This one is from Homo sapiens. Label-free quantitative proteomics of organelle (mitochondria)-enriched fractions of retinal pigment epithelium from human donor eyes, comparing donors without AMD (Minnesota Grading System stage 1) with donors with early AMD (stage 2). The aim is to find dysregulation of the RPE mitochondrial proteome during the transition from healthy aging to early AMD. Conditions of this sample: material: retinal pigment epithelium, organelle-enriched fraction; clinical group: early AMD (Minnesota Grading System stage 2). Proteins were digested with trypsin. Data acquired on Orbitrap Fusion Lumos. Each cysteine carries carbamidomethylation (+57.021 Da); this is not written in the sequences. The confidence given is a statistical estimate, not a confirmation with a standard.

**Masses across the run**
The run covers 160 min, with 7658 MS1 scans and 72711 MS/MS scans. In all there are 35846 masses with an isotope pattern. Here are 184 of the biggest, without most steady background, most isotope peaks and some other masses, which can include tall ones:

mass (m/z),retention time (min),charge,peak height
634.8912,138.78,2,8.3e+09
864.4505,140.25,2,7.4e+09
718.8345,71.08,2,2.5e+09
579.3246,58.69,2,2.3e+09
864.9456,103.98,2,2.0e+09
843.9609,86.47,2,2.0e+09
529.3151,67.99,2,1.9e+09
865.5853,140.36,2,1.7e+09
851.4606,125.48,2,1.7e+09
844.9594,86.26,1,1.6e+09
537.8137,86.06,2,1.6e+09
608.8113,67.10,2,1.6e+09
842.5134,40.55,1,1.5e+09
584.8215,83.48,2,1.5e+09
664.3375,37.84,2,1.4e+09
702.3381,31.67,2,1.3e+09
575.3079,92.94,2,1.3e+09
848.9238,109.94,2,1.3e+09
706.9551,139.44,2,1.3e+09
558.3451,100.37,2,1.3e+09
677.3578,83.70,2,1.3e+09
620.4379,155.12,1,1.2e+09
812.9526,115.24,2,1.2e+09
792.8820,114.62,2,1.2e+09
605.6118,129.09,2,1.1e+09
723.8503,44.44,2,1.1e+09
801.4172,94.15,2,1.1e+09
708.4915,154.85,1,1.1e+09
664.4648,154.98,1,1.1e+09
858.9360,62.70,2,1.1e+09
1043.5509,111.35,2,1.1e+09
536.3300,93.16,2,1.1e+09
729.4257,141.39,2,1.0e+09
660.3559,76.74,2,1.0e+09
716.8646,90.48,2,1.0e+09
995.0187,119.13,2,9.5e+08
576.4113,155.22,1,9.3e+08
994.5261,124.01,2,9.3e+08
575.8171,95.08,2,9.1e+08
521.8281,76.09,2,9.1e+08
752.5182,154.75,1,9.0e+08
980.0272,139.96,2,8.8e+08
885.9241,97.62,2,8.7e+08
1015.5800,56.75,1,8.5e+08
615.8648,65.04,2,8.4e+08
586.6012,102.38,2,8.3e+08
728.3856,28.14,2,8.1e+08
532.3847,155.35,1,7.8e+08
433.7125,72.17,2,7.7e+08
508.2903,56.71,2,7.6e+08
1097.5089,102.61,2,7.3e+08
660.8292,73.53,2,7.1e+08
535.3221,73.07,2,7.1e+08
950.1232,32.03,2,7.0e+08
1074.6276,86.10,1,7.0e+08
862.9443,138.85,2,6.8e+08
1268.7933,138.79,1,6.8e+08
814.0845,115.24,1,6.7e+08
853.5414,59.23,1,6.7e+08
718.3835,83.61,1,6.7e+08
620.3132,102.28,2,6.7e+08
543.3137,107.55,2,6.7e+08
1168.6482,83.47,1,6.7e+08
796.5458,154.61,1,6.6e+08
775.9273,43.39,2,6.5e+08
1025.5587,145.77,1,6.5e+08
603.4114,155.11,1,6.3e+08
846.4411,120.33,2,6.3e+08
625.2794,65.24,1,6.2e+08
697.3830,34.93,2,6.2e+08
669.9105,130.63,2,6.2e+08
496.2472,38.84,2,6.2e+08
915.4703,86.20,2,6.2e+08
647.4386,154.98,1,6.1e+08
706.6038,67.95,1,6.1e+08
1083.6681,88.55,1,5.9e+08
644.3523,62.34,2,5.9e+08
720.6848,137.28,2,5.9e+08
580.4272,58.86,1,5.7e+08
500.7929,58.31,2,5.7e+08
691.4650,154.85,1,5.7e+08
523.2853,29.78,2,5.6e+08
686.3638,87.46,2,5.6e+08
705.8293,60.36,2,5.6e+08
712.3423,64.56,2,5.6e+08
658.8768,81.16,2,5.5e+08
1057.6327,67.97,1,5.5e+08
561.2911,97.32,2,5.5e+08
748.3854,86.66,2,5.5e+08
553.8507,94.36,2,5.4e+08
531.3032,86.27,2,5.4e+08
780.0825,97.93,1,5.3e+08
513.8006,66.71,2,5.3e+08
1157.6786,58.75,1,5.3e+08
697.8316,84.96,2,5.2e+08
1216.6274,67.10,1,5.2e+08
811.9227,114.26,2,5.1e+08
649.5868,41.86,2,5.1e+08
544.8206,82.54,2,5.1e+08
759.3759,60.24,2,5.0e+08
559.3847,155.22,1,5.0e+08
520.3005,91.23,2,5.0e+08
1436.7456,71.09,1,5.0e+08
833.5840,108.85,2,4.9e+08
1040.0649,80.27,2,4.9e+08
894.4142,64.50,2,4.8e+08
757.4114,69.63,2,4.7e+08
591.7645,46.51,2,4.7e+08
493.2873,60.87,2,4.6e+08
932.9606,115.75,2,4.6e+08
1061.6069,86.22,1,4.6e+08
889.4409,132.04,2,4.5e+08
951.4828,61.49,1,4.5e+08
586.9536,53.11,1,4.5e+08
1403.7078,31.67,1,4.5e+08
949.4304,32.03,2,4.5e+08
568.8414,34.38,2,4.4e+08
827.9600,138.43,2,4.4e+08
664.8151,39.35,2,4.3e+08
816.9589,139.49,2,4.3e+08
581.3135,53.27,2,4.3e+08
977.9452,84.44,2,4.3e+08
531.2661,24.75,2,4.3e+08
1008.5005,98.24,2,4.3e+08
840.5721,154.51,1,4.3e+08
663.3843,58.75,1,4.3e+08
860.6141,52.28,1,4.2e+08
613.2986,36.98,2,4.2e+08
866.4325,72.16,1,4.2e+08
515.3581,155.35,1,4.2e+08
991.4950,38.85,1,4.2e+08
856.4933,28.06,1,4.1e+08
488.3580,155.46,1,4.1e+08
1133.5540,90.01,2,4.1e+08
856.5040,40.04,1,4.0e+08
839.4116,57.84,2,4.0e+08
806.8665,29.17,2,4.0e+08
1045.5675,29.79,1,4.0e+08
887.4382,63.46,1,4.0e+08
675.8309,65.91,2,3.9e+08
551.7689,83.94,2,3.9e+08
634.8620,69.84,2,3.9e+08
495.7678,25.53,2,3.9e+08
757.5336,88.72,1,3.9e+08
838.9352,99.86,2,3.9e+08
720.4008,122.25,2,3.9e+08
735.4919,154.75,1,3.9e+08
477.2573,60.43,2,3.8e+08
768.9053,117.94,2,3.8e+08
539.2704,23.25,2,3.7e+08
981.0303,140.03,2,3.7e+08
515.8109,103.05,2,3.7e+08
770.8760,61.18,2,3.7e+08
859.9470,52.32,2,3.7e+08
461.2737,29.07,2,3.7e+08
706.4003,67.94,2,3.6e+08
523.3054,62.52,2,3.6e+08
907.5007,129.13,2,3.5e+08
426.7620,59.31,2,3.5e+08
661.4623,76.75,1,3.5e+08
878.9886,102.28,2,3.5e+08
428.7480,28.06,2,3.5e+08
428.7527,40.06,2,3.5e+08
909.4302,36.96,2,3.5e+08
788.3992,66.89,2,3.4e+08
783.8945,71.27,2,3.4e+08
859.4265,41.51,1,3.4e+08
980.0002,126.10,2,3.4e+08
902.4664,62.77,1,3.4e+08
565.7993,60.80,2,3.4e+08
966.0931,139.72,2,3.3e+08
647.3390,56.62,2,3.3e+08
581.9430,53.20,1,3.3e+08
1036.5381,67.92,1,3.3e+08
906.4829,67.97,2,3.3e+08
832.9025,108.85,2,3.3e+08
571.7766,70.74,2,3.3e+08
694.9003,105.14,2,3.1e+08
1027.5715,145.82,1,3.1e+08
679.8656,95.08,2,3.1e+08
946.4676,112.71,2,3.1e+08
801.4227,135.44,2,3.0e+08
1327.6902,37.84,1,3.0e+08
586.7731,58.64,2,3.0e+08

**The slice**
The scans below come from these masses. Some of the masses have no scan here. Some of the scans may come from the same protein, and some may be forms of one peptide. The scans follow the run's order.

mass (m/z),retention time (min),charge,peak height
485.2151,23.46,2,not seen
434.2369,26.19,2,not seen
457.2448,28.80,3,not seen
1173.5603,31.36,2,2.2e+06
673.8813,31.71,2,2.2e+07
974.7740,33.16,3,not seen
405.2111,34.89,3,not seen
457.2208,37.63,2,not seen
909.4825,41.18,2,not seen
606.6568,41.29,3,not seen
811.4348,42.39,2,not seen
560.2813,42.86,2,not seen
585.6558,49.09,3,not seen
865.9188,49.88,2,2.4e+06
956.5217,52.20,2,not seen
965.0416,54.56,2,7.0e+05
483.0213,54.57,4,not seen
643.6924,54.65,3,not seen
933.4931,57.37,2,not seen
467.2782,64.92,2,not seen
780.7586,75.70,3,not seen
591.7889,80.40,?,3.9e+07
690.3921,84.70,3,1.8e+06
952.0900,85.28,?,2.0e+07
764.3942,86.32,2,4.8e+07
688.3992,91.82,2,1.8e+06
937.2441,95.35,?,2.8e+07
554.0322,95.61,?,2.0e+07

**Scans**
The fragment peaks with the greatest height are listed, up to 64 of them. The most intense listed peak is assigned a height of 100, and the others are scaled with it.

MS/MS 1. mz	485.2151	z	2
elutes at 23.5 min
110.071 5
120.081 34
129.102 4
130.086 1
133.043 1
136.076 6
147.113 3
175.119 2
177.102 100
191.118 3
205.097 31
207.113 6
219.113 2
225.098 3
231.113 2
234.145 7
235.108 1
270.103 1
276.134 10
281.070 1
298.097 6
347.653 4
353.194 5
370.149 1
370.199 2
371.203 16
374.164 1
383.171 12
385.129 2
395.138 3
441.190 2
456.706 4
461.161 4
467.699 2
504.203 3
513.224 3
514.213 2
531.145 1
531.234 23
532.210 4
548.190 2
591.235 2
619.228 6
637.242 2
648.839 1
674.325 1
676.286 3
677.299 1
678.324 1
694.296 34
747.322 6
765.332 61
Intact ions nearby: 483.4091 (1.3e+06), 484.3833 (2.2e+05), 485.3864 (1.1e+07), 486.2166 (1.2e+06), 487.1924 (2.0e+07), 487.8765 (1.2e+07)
Proposed peptides:
1. GFAYCHSK (0.99)
Source protein: Retinol dehydrogenase 12 (RDH12, Q96NR8)
Ions assigned: 110.071 Imm-H, 120.081 Imm-F, 129.102 y(1)-H2O, 130.086 y(1)-NH3, 133.043 Imm-C(cam), 136.076 Imm-Y, 147.113 y(1), 177.102 a(2), 191.118 internal FA-CO, 205.097 b(2), 207.113 internal AY-CO, 219.113 internal FA, 225.098 internal HS, 234.145 y(2), 235.108 internal AY, 270.103 internal CH-CO, 276.134 b(3), 298.097 internal CH, 347.653 y(5)^2, 353.194 y(3)-H2O, 371.203 y(3), 374.164 y(6)-H2O^2, 383.171 y(6)^2, 385.129 internal CHS, 395.138 internal AYC, 456.706 y(7)^2, 461.161 internal YCH, 513.224 y(4)-H2O, 531.234 y(4), 548.190 internal YCHS, 676.286 y(5)-H2O, 694.296 y(5), 747.322 y(6)-H2O, 765.332 y(6)

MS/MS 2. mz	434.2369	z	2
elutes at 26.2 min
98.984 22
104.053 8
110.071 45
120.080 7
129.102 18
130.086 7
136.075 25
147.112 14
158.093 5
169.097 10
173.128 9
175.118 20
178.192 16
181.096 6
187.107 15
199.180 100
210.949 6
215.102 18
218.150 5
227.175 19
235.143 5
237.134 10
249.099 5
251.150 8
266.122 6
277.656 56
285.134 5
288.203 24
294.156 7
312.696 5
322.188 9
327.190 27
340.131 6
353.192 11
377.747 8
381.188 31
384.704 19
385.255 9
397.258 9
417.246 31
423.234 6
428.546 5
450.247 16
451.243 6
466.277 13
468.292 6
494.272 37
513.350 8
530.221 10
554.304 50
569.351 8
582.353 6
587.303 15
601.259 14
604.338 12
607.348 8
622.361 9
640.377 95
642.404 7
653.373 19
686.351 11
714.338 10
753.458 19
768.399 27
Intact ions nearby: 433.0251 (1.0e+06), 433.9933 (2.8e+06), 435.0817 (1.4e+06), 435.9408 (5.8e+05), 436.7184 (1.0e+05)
Proposed peptides:
1. VDVHELR (0.99)
Source protein: Mitochondrial adenyl nucleotide antiporter SLC25A23 (SLC25A23, Q9BV35)
Ions assigned: 110.071 Imm-H, 158.093 y(1)-NH3, 175.118 y(1), 187.107 a(2), 215.102 b(2), 277.656 y(4)^2, 288.203 y(2), 327.190 y(5)^2, 384.704 y(6)^2, 417.246 y(3), 554.304 y(4), 653.373 y(5), 768.399 y(6)

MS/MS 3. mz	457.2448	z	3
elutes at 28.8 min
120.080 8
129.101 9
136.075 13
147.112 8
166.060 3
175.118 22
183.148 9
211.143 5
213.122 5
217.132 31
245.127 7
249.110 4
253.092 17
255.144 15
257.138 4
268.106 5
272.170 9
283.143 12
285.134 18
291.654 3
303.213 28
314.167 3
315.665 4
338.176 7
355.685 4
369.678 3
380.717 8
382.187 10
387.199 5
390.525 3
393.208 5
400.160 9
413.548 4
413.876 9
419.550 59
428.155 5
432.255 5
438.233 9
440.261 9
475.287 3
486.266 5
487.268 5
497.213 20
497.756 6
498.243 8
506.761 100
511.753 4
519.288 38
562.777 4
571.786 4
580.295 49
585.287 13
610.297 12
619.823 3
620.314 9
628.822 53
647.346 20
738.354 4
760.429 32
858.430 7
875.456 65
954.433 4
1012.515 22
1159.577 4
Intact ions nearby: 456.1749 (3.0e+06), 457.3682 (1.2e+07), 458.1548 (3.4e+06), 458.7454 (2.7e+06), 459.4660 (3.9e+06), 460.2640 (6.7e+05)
Proposed peptides:
1. IPFHDLQSEKR (0.99)
Source protein: Retinol dehydrogenase 12 (RDH12, Q96NR8)
Ions assigned: 120.080 Imm-F, 175.118 y(1), 183.148 a(2), 211.143 b(2), 217.132 internal PF-CO, 245.127 internal PF, 253.092 internal HD, 257.138 internal FH-CO, 285.134 internal FH, 303.213 y(2), 315.665 y(5)-NH3^2, 338.176 y(8)^3, 380.717 y(6)^2, 382.187 internal PFH, 387.199 y(9)^3, 400.160 internal FHD, 419.550 y(10)^3, 432.255 y(3), 438.233 y(7)^2, 497.213 internal PFHD, 497.756 y(8)-H2O^2, 498.243 y(8)-NH3^2, 506.761 y(8)^2, 519.288 y(4), 571.786 y(9)-NH3^2, 580.295 y(9)^2, 610.297 b(5), 620.314 y(10)-NH3^2, 628.822 y(10)^2, 647.346 y(5), 738.354 internal PFHDLQ, 760.429 y(6), 858.430 y(7)-NH3, 875.456 y(7), 1012.515 y(8), 1159.577 y(9)

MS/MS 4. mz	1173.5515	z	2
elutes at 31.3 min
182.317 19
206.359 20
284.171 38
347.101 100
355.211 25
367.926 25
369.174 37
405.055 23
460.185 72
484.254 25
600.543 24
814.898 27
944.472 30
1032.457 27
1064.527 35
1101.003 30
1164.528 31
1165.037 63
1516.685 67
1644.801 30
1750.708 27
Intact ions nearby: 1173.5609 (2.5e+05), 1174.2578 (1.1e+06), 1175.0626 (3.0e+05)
Proposed peptides:
1. DACIIEKGEEHCGHLIEAHK (0.90)
Source protein: Cytochrome c oxidase copper chaperone (COX17, Q14061)
Ions assigned: 284.171 y(2), 347.101 b(3), 355.211 y(3), 460.185 b(4), 484.254 y(4), 1064.527 y(9), 1164.528 p-H2O^2, 1165.037 p-NH3^2, 1516.685 y(13), 1644.801 y(14)

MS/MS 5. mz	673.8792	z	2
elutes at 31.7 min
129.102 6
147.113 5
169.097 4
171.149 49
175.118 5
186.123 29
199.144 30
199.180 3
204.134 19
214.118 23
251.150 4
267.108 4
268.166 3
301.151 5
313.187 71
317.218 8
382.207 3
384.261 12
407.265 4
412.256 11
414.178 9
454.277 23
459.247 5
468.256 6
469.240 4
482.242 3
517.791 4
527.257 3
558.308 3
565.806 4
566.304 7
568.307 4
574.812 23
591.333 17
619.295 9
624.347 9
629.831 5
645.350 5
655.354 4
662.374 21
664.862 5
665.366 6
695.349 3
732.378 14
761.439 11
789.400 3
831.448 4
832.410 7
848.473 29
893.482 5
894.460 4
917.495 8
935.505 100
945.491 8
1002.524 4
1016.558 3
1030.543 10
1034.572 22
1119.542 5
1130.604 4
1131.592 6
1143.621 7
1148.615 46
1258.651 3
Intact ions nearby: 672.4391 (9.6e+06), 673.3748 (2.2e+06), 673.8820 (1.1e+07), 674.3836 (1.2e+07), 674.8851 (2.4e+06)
Proposed peptides:
1. VVNVSSVAHHIGK (0.99)
Source protein: Retinol dehydrogenase 12 (RDH12, Q96NR8)
Ions assigned: 129.102 y(1)-H2O, 147.113 y(1), 171.149 a(2), 186.123 y(2)-H2O, 199.144 b(2), 204.134 y(2), 214.118 internal VN, 251.150 internal HI, 301.151 internal NVS, 313.187 b(3), 317.218 y(3), 384.261 a(4), 412.256 b(4), 454.277 y(4), 459.247 y(9)-H2O^2, 468.256 y(9)^2, 517.791 y(10)^2, 565.806 y(11)-H2O^2, 566.304 y(11)-NH3^2, 568.307 b(6)-H2O, 574.812 y(11)^2, 591.333 y(5), 624.347 y(12)^2, 645.350 y(6)-NH3, 662.374 y(6), 665.366 p-NH3^2, 761.439 y(7), 831.448 y(8)-NH3, 848.473 y(8), 893.482 b(9), 917.495 y(9)-H2O, 935.505 y(9), 1016.558 y(10)-H2O, 1030.543 b(10), 1034.572 y(10), 1130.604 y(11)-H2O, 1131.592 y(11)-NH3, 1143.621 b(11), 1148.615 y(11)

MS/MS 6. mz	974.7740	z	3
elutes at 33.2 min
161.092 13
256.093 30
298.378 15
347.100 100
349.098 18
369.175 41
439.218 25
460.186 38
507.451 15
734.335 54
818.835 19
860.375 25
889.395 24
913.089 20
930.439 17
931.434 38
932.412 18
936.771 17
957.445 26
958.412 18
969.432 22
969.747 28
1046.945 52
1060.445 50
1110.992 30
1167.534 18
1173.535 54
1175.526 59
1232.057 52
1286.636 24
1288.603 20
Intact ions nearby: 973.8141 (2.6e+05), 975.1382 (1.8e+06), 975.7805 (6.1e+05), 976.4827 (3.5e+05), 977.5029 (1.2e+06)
Relative to scan 4, the neutral mass is about 576.21 Da heavier. The peaks in common include scan 4's b(3) and b(4). Moved by the same mass: that scan's y(2) to 860.375 (y(6) here), y(4) to 1060.445 (y(8) here).
Proposed peptides:
1. DACIIEKGEEHCGHLIEAHKECMR (0.90)
Source protein: Cytochrome c oxidase copper chaperone (COX17, Q14061)
Ions assigned: 347.100 b(3), 460.186 b(4), 818.835 b(14)^2, 860.375 y(6), 889.395 y(14)^2, 1046.945 y(17)^2, 1060.445 y(8), 1110.992 y(18)^2, 1173.535 y(9), 1175.526 y(19)^2, 1232.057 y(20)^2, 1286.636 y(10), 1288.603 y(21)^2

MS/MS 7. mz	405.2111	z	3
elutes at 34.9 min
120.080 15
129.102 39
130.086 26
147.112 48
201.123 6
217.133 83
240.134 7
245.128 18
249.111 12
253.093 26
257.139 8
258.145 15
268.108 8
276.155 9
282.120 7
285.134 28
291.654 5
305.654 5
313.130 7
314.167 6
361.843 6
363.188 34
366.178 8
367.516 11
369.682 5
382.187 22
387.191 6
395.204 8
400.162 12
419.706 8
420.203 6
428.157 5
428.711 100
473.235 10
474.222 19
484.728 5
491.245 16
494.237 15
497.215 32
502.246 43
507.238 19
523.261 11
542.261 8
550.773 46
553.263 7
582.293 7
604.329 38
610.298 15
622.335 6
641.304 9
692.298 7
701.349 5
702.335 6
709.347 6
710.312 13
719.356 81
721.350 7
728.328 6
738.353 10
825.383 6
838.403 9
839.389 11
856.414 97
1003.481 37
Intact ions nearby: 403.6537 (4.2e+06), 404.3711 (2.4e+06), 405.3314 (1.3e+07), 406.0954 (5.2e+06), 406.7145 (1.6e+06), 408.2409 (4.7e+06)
Compared with scan 3, this peptide measures about 156.10 Da lighter. Recurring here: scan 3's b(5). Moved by the same mass: scan 3's y(2) to 147.112 (y(1) here), y(3) to 276.155 (y(2) here), y(4) to 363.188 (y(3) here), y(5) to 491.245 (y(4) here), y(6) to 604.329 (y(5) here).
Proposed peptides:
1. IPFHDLQSEK (0.99)
Source protein: Retinol dehydrogenase 12 (RDH12, Q96NR8)
Ions assigned: 120.080 Imm-F, 129.102 y(1)-H2O, 130.086 y(1)-NH3, 147.112 y(1), 217.133 internal PF-CO, 245.128 internal PF, 253.093 internal HD, 257.139 internal FH-CO, 258.145 y(2)-H2O, 276.155 y(2), 285.134 internal FH, 305.654 b(5)^2, 363.188 y(3), 366.178 internal HDL, 367.516 y(9)^3, 382.187 internal PFH, 400.162 internal FHD, 419.706 y(7)-H2O^2, 428.711 y(7)^2, 473.235 y(4)-H2O, 474.222 y(4)-NH3, 491.245 y(4), 494.237 internal HDLQ, 497.215 internal PFHD, 502.246 y(8)^2, 542.261 y(9)-NH3^2, 550.773 y(9)^2, 604.329 y(5), 610.298 b(5), 701.349 y(6)-H2O, 702.335 y(6)-NH3, 719.356 y(6), 738.353 internal PFHDLQ, 838.403 y(7)-H2O, 839.389 y(7)-NH3, 856.414 y(7), 1003.481 y(8)

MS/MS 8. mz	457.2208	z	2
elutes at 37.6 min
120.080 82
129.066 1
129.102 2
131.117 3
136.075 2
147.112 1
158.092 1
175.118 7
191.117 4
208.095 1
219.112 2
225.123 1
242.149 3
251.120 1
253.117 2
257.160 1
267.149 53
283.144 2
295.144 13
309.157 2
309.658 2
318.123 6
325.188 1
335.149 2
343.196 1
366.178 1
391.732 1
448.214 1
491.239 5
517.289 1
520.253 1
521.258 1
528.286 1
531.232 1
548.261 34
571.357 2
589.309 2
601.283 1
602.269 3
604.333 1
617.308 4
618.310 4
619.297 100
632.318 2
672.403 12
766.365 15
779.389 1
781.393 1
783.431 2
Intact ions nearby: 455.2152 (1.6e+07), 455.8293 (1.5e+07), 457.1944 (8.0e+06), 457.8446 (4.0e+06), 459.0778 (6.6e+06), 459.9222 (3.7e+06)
Proposed peptides:
1. FFAGGVCR (0.99)
Source protein: Retinol dehydrogenase 12 (RDH12, Q96NR8)
Ions assigned: 120.080 Imm-F, 129.066 internal AG, 158.092 y(1)-NH3, 175.118 y(1), 191.117 internal FA-CO, 219.112 internal FA, 267.149 a(2), 295.144 b(2), 318.123 y(2)-NH3, 335.149 y(2), 366.178 b(3), 448.214 p-H2O^2, 491.239 y(4), 531.232 y(5)-NH3, 548.261 y(5), 602.269 y(6)-NH3, 619.297 y(6), 766.365 y(7)

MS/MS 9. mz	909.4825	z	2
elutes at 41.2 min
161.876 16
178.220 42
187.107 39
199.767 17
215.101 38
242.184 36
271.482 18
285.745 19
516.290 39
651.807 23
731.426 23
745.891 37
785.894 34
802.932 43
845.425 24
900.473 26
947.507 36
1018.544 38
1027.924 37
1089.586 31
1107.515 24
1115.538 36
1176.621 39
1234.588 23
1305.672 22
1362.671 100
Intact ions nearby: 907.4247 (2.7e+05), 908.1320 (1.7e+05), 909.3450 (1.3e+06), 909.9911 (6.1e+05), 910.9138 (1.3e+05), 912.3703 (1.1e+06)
Proposed peptides:
1. DVLKGESAASEIRVDTK (0.99)
Source protein: Retinol dehydrogenase 12 (RDH12, Q96NR8)
Ions assigned: 187.107 a(2), 215.101 b(2), 242.184 internal LK, 731.426 y(6), 745.891 y(14)^2, 785.894 b(15)^2, 900.473 p-H2O^2, 947.507 y(8), 1018.544 y(9), 1089.586 y(10), 1176.621 y(11), 1305.672 y(12), 1362.671 y(13)

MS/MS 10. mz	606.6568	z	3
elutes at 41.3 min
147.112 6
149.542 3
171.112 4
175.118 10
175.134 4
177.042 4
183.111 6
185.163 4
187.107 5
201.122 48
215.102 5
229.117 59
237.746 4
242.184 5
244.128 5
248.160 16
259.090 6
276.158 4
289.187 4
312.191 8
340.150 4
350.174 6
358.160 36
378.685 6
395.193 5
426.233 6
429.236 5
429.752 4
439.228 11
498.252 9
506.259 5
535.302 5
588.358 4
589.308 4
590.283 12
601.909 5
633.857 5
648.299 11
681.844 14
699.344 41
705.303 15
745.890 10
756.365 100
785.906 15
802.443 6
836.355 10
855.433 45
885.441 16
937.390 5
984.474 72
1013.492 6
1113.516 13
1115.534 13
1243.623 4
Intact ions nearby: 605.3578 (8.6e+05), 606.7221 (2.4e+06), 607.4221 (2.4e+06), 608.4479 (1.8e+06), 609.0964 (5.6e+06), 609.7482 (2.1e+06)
Same neutral mass as scan 9, at another charge and at about the same time. The peaks in common include scan 9's b(2), b(15)^2 and y(14)^2.
Proposed peptides:
1. DVLKGESAASEIRVDTK (0.90)
Source protein: Retinol dehydrogenase 12 (RDH12, Q96NR8)
Ions assigned: 147.112 y(1), 187.107 a(2), 215.102 b(2), 248.160 y(2), 681.844 y(13)^2, 745.890 y(14)^2, 785.906 b(15)^2

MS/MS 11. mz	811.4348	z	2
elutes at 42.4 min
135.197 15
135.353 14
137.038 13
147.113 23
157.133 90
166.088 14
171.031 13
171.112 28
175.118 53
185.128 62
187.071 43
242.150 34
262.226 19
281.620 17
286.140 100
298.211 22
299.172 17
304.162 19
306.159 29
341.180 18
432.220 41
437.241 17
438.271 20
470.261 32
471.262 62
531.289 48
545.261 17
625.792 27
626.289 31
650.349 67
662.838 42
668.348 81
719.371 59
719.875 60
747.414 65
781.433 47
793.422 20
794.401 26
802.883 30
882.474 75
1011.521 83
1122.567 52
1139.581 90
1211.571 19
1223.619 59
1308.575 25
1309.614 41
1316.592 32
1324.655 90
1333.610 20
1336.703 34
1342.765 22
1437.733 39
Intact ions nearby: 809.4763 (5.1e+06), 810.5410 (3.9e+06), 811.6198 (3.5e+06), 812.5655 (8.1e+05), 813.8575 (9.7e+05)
Proposed peptides:
1. AILGQQETLHVQER (0.99)
Source protein: Mitochondrial adenyl nucleotide antiporter SLC25A23 (SLC25A23, Q9BV35)
Ions assigned: 157.133 a(2), 171.112 internal LG, 175.118 y(1), 185.128 b(2), 298.211 b(3), 299.172 internal LGQ, 304.162 y(2), 432.220 y(3), 531.289 y(4), 662.838 y(11)^2, 668.348 y(5), 719.371 y(12)^2, 719.875 y(12)^2+i, 781.433 y(6), 882.474 y(7), 1011.521 y(8), 1122.567 y(9)-NH3, 1139.581 y(9), 1324.655 y(11), 1437.733 y(12)

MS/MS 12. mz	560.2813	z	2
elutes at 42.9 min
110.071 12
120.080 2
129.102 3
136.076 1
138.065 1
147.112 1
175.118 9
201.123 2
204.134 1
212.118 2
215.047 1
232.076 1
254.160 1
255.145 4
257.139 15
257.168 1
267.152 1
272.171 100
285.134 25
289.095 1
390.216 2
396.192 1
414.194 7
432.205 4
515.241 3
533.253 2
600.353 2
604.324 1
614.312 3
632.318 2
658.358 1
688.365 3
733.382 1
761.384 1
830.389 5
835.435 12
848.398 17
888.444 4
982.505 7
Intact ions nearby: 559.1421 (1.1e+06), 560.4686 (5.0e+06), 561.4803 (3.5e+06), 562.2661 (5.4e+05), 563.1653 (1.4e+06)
Proposed peptides:
1. HFFTVTDPR (0.99)
Source protein: Sideroflexin-3 (SFXN3, Q9BWM7) (or a close relative)
Ions assigned: 110.071 Imm-H, 120.080 Imm-F, 175.118 y(1), 201.123 internal TV, 254.160 y(2)-H2O, 255.145 y(2)-NH3, 257.139 a(2), 272.171 y(2), 285.134 b(2), 396.192 internal FFT, 414.194 b(3)-H2O, 432.205 b(3), 515.241 b(4)-H2O, 533.253 b(4), 604.324 a(5), 614.312 b(5)-H2O, 632.318 b(5), 688.365 y(6), 830.389 b(7)-H2O, 835.435 y(7), 848.398 b(7), 982.505 y(8)

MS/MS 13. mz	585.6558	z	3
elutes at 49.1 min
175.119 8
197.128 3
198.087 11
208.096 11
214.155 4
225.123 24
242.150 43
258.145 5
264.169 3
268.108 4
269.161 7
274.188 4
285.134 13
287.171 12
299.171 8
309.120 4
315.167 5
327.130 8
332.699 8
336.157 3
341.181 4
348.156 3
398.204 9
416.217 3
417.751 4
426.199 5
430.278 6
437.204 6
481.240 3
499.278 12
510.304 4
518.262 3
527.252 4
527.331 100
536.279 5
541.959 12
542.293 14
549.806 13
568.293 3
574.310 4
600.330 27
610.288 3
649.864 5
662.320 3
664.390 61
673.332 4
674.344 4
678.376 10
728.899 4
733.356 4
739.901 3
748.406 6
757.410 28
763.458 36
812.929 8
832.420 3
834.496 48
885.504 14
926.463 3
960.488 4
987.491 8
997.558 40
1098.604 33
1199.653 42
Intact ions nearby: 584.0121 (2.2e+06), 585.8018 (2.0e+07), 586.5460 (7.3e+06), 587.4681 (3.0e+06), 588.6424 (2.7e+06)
Proposed peptides:
1. LQGTGVTTYAVHPGVVR (0.99)
Source protein: Retinol dehydrogenase 12 (RDH12, Q96NR8)
Ions assigned: 175.119 y(1), 214.155 a(2), 225.123 b(2)-NH3, 242.150 b(2), 258.145 internal TGV, 264.169 y(5)^2, 274.188 y(2), 299.171 b(3), 315.167 internal GTGV, 332.699 y(6)^2, 336.157 internal TYA, 417.751 y(8)^2, 430.278 y(4), 437.204 internal TTYA, 499.278 y(9)^2, 510.304 y(5)-NH3, 527.331 y(5), 549.806 y(10)^2, 600.330 y(11)^2, 649.864 y(12)^2, 664.390 y(6), 678.376 y(13)^2, 728.899 y(14)^2, 748.406 y(15)-H2O^2, 757.410 y(15)^2, 763.458 y(7), 812.929 y(16)-NH3^2, 834.496 y(8), 997.558 y(9), 1098.604 y(10), 1199.653 y(11)

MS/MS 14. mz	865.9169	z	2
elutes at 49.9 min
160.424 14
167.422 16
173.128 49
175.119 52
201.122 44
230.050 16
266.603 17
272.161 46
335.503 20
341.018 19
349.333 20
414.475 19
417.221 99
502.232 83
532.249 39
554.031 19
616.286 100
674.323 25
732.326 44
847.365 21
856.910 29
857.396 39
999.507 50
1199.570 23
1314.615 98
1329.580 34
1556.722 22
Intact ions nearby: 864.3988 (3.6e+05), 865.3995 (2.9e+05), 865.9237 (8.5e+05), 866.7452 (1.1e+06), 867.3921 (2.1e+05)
Proposed peptides:
1. SLALDIDRDAEDQNR (0.99)
Source protein: BET1-like protein (BET1L, Q9NYM9)
Ions assigned: 173.128 a(2), 175.119 y(1), 201.122 b(2), 272.161 b(3), 417.221 y(3), 502.232 y(8)^2, 532.249 y(4), 616.286 y(10)^2, 732.326 y(6), 847.365 y(7), 856.910 p-H2O^2, 857.396 p-NH3^2, 999.507 b(9), 1199.570 b(11), 1314.615 b(12), 1329.580 y(11)-NH3, 1556.722 b(14)

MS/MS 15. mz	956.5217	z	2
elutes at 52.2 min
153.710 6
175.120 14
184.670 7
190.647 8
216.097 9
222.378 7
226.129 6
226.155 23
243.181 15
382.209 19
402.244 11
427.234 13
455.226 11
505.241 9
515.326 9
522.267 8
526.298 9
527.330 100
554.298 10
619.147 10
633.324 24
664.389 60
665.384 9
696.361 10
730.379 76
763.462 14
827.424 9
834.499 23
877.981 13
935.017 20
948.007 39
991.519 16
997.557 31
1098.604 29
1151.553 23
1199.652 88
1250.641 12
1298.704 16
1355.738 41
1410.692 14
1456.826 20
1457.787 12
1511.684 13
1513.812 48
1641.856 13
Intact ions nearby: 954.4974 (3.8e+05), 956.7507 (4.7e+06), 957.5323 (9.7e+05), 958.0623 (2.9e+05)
Relative to scan 13, this peptide measures about 157.08 Da heavier. Recurring here: scan 13's y(1), y(5), y(6), y(7), y(8), y(9), y(10) and y(11).
Proposed peptides:
1. RLQ(deam)GTGVTTYAVHPGVVR (0.90)
Source protein: Retinol dehydrogenase 12 (RDH12, Q96NR8)
Ions assigned: 175.120 y(1), 216.097 internal GTG, 382.209 b(3)-NH3, 527.330 y(5), 664.389 y(6), 696.361 b(7)-NH3, 763.462 y(7), 834.499 y(8), 948.007 p-NH3^2, 997.557 y(9), 1098.604 y(10), 1199.652 y(11), 1355.738 y(13), 1513.812 y(15)

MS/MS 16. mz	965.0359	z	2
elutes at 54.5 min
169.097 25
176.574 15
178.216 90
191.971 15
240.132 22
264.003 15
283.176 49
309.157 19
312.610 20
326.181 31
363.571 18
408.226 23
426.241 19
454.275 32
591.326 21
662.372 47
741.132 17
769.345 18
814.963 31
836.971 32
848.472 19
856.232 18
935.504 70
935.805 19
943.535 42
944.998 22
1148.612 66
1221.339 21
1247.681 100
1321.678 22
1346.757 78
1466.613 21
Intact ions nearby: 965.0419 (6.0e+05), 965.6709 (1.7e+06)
Compared with scan 5, this peptide measures about 582.31 Da heavier. Recurring here: scan 5's y(4), y(6), y(8) and y(9).
Proposed peptides:
1. VSAPARVVN(deam)VSSVAHHIGK (0.55)
2. VSAPARVVNVSSVAHHIGK isolated at M+1 (0.35)
The extra dalton could be deamidation or an isotope peak.
Source protein: Retinol dehydrogenase 12 (RDH12, Q96NR8)
Ions assigned for the leading candidate: 169.097 b(2)-H2O, 240.132 b(3)-H2O, 408.226 b(5)-H2O, 454.275 y(4), 662.372 y(6), 848.472 y(8), 935.504 y(9)

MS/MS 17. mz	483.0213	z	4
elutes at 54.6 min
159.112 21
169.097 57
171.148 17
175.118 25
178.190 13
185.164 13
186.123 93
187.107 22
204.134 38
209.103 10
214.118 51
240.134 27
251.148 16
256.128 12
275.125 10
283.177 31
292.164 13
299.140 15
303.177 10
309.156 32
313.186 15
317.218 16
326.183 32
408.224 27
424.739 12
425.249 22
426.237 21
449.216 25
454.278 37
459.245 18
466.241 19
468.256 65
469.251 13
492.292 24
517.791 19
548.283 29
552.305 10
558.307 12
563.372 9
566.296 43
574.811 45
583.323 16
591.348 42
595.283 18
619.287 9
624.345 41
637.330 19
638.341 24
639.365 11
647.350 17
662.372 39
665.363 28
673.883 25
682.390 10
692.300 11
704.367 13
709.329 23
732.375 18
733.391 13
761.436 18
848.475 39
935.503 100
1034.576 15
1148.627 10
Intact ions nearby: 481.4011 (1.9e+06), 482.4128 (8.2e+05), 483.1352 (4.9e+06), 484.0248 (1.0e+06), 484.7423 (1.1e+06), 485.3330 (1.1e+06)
Proposed peptides:
1. VSAPARVVNVSSVAHHIGK isolated at M+1 (0.55)
2. VSAPARVVN(deam)VSSVAHHIGK (0.35)
The extra dalton could be deamidation or an isotope peak.
Source protein: Retinol dehydrogenase 12 (RDH12, Q96NR8)
Ions assigned for the leading candidate: 159.112 y(3)^2, 169.097 b(2)-H2O, 186.123 y(2)-H2O, 187.107 b(2), 204.134 y(2), 209.103 internal AH, 214.118 internal VN, 240.134 b(3)-H2O, 251.148 internal HI, 256.128 internal SAP, 275.125 internal HH, 313.186 internal VVN, 317.218 y(3), 408.224 b(5)-H2O, 424.739 y(8)^2, 426.237 b(5), 454.278 y(4), 459.245 y(9)-H2O^2, 468.256 y(9)^2, 517.791 y(10)^2, 566.296 y(11)-NH3^2, 574.811 y(11)^2, 624.345 y(12)^2, 662.372 y(6), 665.363 y(13)-NH3^2, 673.883 y(13)^2, 761.436 y(7), 848.475 y(8), 935.503 y(9), 1034.576 y(10), 1148.627 y(11)

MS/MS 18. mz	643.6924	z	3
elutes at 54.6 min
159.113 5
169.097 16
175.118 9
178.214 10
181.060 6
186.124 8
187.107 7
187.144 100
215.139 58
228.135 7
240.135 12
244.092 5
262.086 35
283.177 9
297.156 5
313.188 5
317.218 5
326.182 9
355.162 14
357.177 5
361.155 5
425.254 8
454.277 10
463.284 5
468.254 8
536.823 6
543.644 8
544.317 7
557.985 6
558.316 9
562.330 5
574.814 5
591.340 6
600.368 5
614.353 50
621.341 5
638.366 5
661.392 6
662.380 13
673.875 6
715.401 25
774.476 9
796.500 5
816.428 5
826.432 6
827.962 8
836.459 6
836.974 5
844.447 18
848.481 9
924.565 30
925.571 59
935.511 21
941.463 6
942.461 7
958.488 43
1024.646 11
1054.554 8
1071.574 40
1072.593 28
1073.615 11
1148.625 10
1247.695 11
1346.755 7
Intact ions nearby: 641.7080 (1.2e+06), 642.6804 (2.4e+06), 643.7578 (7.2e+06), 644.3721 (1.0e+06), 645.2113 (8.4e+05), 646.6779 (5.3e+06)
Against scan 5, this peptide measures about 582.31 Da heavier. Shared peaks include scan 5's y(3), y(4), y(5), y(6), y(8), y(9) and y(9)^2.
Proposed peptides:
1. VSAPARVVN(deam)VSSVAHHIGK (0.80)
2. VSAPARVVNVSSVAHHIGK isolated at M+1 (0.10)
The extra dalton could be deamidation or an isotope peak.
Source protein: Retinol dehydrogenase 12 (RDH12, Q96NR8)
Ions assigned for the leading candidate: 159.113 y(3)^2, 169.097 b(2)-H2O, 186.124 y(2)-H2O, 187.107 b(2), 240.135 b(3)-H2O, 317.218 y(3), 454.277 y(4), 468.254 y(9)^2, 557.985 y(16)^3, 558.316 y(16)^3+i, 591.340 y(5), 662.380 y(6), 827.962 y(16)-NH3^2, 836.459 y(16)^2, 848.481 y(8), 935.511 y(9)

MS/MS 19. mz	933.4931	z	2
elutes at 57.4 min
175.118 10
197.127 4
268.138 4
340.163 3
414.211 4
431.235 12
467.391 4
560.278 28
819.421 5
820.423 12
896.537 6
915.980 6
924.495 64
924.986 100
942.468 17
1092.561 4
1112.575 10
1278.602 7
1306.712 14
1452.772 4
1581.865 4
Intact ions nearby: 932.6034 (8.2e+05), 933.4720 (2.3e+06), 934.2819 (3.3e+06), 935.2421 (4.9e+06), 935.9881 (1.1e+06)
Proposed peptides:
1. QRELQVGIPVADEAGQR (0.90)
Source protein: Sideroflexin-3 (SFXN3, Q9BWM7)
Ions assigned: 175.118 y(1), 197.127 internal PV, 268.138 b(2)-NH3, 414.211 b(3), 431.235 y(4), 560.278 y(5), 924.495 p-H2O^2, 924.986 p-NH3^2, 942.468 y(9), 1112.575 y(11), 1306.712 b(12), 1452.772 y(14)

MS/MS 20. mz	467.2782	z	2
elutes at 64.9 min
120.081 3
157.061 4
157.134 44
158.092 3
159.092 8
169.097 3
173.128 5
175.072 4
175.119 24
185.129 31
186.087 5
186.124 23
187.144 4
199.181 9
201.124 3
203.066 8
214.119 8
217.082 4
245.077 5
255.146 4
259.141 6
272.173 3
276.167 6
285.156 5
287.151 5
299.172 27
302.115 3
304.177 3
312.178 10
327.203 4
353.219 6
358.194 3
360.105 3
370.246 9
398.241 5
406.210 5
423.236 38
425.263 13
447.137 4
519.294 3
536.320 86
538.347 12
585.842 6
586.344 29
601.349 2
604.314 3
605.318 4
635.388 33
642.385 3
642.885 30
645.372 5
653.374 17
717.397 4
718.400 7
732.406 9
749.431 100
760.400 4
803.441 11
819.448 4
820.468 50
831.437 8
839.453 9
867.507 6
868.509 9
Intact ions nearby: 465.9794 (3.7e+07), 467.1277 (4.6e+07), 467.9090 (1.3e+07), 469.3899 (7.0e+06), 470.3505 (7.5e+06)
Proposed peptides:
1. LANVLFTR (0.99)
Source protein: Retinol dehydrogenase 12 (RDH12, Q96NR8)
Ions assigned: 120.081 Imm-F, 157.134 a(2), 158.092 y(1)-NH3, 175.119 y(1), 185.129 b(2), 186.087 internal AN, 186.124 internal NV-CO, 214.119 internal NV, 259.141 y(2)-NH3, 276.167 y(2), 285.156 internal ANV, 299.172 b(3), 327.203 internal NVL, 370.246 a(4), 398.241 b(4), 406.210 y(3)-NH3, 423.236 y(3), 519.294 y(4)-NH3, 536.320 y(4), 635.388 y(5), 732.406 y(6)-NH3, 749.431 y(6), 803.441 y(7)-NH3, 820.468 y(7)

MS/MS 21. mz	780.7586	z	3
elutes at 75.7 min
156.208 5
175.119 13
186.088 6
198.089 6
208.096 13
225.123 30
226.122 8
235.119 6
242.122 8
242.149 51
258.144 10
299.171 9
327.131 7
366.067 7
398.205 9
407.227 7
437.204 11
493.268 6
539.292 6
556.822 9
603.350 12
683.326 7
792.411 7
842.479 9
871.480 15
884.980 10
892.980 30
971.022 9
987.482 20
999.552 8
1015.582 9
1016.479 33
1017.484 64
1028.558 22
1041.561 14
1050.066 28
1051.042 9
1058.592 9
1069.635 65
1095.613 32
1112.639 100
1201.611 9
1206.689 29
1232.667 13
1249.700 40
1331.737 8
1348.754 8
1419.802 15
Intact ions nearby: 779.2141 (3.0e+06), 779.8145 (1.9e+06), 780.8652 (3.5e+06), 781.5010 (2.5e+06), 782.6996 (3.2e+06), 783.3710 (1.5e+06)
Compared with scan 13, this peptide measures about 585.31 Da heavier. Shared peaks include scan 13's b(2), b(3) and y(1). Moved by the same mass, divided by the ion's charge: scan 13's y(4) to 1015.582 (y(9) here), y(5) to 1112.639 (y(10) here), y(5)^2 to 556.822 (y(10)^2 here), y(6) to 1249.700 (y(11) here), y(7) to 1348.754 (y(12) here).
Proposed peptides:
1. LQGTGVTTYAVHPGVVR(cit)SELVR (0.80)
Source protein: Retinol dehydrogenase 12 (RDH12, Q96NR8), if the peptide is right
Ions assigned: 175.119 y(1), 186.088 internal QG, 225.123 b(2)-NH3, 235.119 internal HP, 242.149 b(2), 258.144 internal TGV, 299.171 b(3), 437.204 internal TTYA, 556.822 y(10)^2, 603.350 y(5), 842.479 y(7)-NH3, 892.980 y(16)^2, 971.022 y(18)^2, 1015.582 y(9), 1041.561 y(20)-NH3^2, 1050.066 y(20)^2, 1095.613 y(10)-NH3, 1112.639 y(10), 1232.667 y(11)-NH3, 1249.700 y(11), 1331.737 y(12)-NH3, 1348.754 y(12), 1419.802 y(13)

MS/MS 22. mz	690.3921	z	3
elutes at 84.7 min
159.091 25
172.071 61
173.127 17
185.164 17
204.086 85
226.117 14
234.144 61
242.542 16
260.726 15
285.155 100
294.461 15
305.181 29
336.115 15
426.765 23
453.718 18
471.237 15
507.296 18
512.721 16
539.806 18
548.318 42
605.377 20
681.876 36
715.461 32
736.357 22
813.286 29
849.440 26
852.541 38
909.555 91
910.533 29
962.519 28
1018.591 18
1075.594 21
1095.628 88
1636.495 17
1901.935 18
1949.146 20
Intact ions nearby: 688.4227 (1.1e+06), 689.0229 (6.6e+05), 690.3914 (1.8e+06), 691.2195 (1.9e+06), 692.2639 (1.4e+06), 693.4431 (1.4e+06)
Proposed peptides:
1. QAIKALLNGEGAINM(ox)VVRR (0.60)
Source protein: Disks large homolog 5 (DLG5, Q8TDM6), if the peptide is right
Ions assigned: 539.806 b(11)-NH3^2, 548.318 b(11)^2, 852.541 b(8), 909.555 b(9), 1095.628 b(11)

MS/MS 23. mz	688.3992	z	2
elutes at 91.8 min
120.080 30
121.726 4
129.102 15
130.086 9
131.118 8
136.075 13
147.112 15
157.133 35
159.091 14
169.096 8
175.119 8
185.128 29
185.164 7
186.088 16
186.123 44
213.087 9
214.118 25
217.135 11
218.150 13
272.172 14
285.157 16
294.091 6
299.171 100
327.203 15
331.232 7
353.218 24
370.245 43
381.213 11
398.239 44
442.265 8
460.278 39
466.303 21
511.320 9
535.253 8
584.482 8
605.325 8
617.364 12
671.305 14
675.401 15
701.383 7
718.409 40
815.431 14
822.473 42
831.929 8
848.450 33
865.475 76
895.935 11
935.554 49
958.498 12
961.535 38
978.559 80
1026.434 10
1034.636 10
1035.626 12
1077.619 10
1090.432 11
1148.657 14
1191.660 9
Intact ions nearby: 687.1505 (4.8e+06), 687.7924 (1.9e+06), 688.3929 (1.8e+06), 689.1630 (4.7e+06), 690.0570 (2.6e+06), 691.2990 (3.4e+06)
Compared with scan 20, this peptide measures about 442.24 Da heavier. The peaks in common include scan 20's b(2), b(3) and b(4). Moved by the same mass: scan 20's y(1) to 617.364 (y(5) here), y(2) to 718.409 (y(6) here), y(3) to 865.475 (y(7) here), y(4) to 978.559 (y(8) here), y(5) to 1077.619 (y(9) here).
Proposed peptides:
1. LANVLFTR(cit)ELAK (0.90)
Source protein: Retinol dehydrogenase 12 (RDH12, Q96NR8)
Ions assigned: 120.080 Imm-F, 129.102 y(1)-H2O, 130.086 y(1)-NH3, 147.112 y(1), 157.133 a(2), 185.128 b(2), 186.088 internal AN, 186.123 internal NV-CO, 214.118 internal NV, 218.150 y(2), 285.157 internal ANV, 299.171 b(3), 327.203 internal NVL, 331.232 y(3), 370.245 a(4), 381.213 b(4)-NH3, 398.239 b(4), 442.265 y(4)-H2O, 460.278 y(4), 511.320 b(5), 535.253 internal FTR(cit)E, 617.364 y(5), 701.383 y(6)-NH3, 718.409 y(6), 848.450 y(7)-NH3, 865.475 y(7), 961.535 y(8)-NH3, 978.559 y(8), 1077.619 y(9), 1191.660 y(10)

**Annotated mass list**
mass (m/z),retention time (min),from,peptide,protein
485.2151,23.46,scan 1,GFAYCHSK,RDH12
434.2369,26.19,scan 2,VDVHELR,SLC25A23
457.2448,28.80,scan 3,IPFHDLQSEKR,RDH12
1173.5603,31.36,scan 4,DACIIEKGEEHCGHLIEAHK,COX17
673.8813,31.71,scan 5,VVNVSSVAHHIGK,RDH12
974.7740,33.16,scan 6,DACIIEKGEEHCGHLIEAHKECMR,COX17
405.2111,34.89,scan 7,IPFHDLQSEK,RDH12
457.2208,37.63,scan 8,FFAGGVCR,RDH12
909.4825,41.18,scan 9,DVLKGESAASEIRVDTK,RDH12
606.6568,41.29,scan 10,DVLKGESAASEIRVDTK,RDH12
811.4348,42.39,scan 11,AILGQQETLHVQER,SLC25A23
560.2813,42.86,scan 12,HFFTVTDPR,SFXN3 (or a close relative)
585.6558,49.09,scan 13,LQGTGVTTYAVHPGVVR,RDH12
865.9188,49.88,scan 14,SLALDIDRDAEDQNR,BET1L
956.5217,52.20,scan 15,RLQ(deam)GTGVTTYAVHPGVVR,RDH12
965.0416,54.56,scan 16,VSAPARVVN(deam)VSSVAHHIGK (uncertain),RDH12
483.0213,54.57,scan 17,VSAPARVVNVSSVAHHIGK isolated at M+1 (uncertain),RDH12
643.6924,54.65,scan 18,VSAPARVVN(deam)VSSVAHHIGK (uncertain),RDH12
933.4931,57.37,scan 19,QRELQVGIPVADEAGQR,SFXN3
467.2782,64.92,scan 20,LANVLFTR,RDH12
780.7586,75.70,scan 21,LQGTGVTTYAVHPGVVR(cit)SELVR (uncertain),"RDH12, if the peptide is right"
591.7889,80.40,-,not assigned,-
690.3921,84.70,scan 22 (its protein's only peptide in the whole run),QAIKALLNGEGAINM(ox)VVRR (uncertain),"DLG5, if the peptide is right (rests on one peptide)"
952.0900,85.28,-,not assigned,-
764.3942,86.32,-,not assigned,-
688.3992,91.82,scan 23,LANVLFTR(cit)ELAK,RDH12
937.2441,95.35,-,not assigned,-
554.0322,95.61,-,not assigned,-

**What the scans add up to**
- Scans 1, 3, 5, 7, 8, 9, 10, 13, 15, 16, 17, 18, 20 and 23: 11 peptides of Retinol dehydrogenase 12 (RDH12, Q96NR8). These scans cover residues 25-32, 72-88, 164-193 and 197-234 of its 316 residues. Scan 21 may belong here too.
- Scans 2 and 11: 2 peptides of Mitochondrial adenyl nucleotide antiporter SLC25A23 (SLC25A23, Q9BV35). These scans cover residues 29-35 and 269-282 of its 468 residues.
- Scans 4 and 6: 2 peptides of Cytochrome c oxidase copper chaperone (COX17, Q14061). These scans cover residues 34-57 of its 63 residues.
- Scans 12 and 19: 2 peptides of Sideroflexin-3 (SFXN3, Q9BWM7). These scans cover residues 26-34 and 197-213 of its 321 residues. 1 of the peptides could also come from a close relative.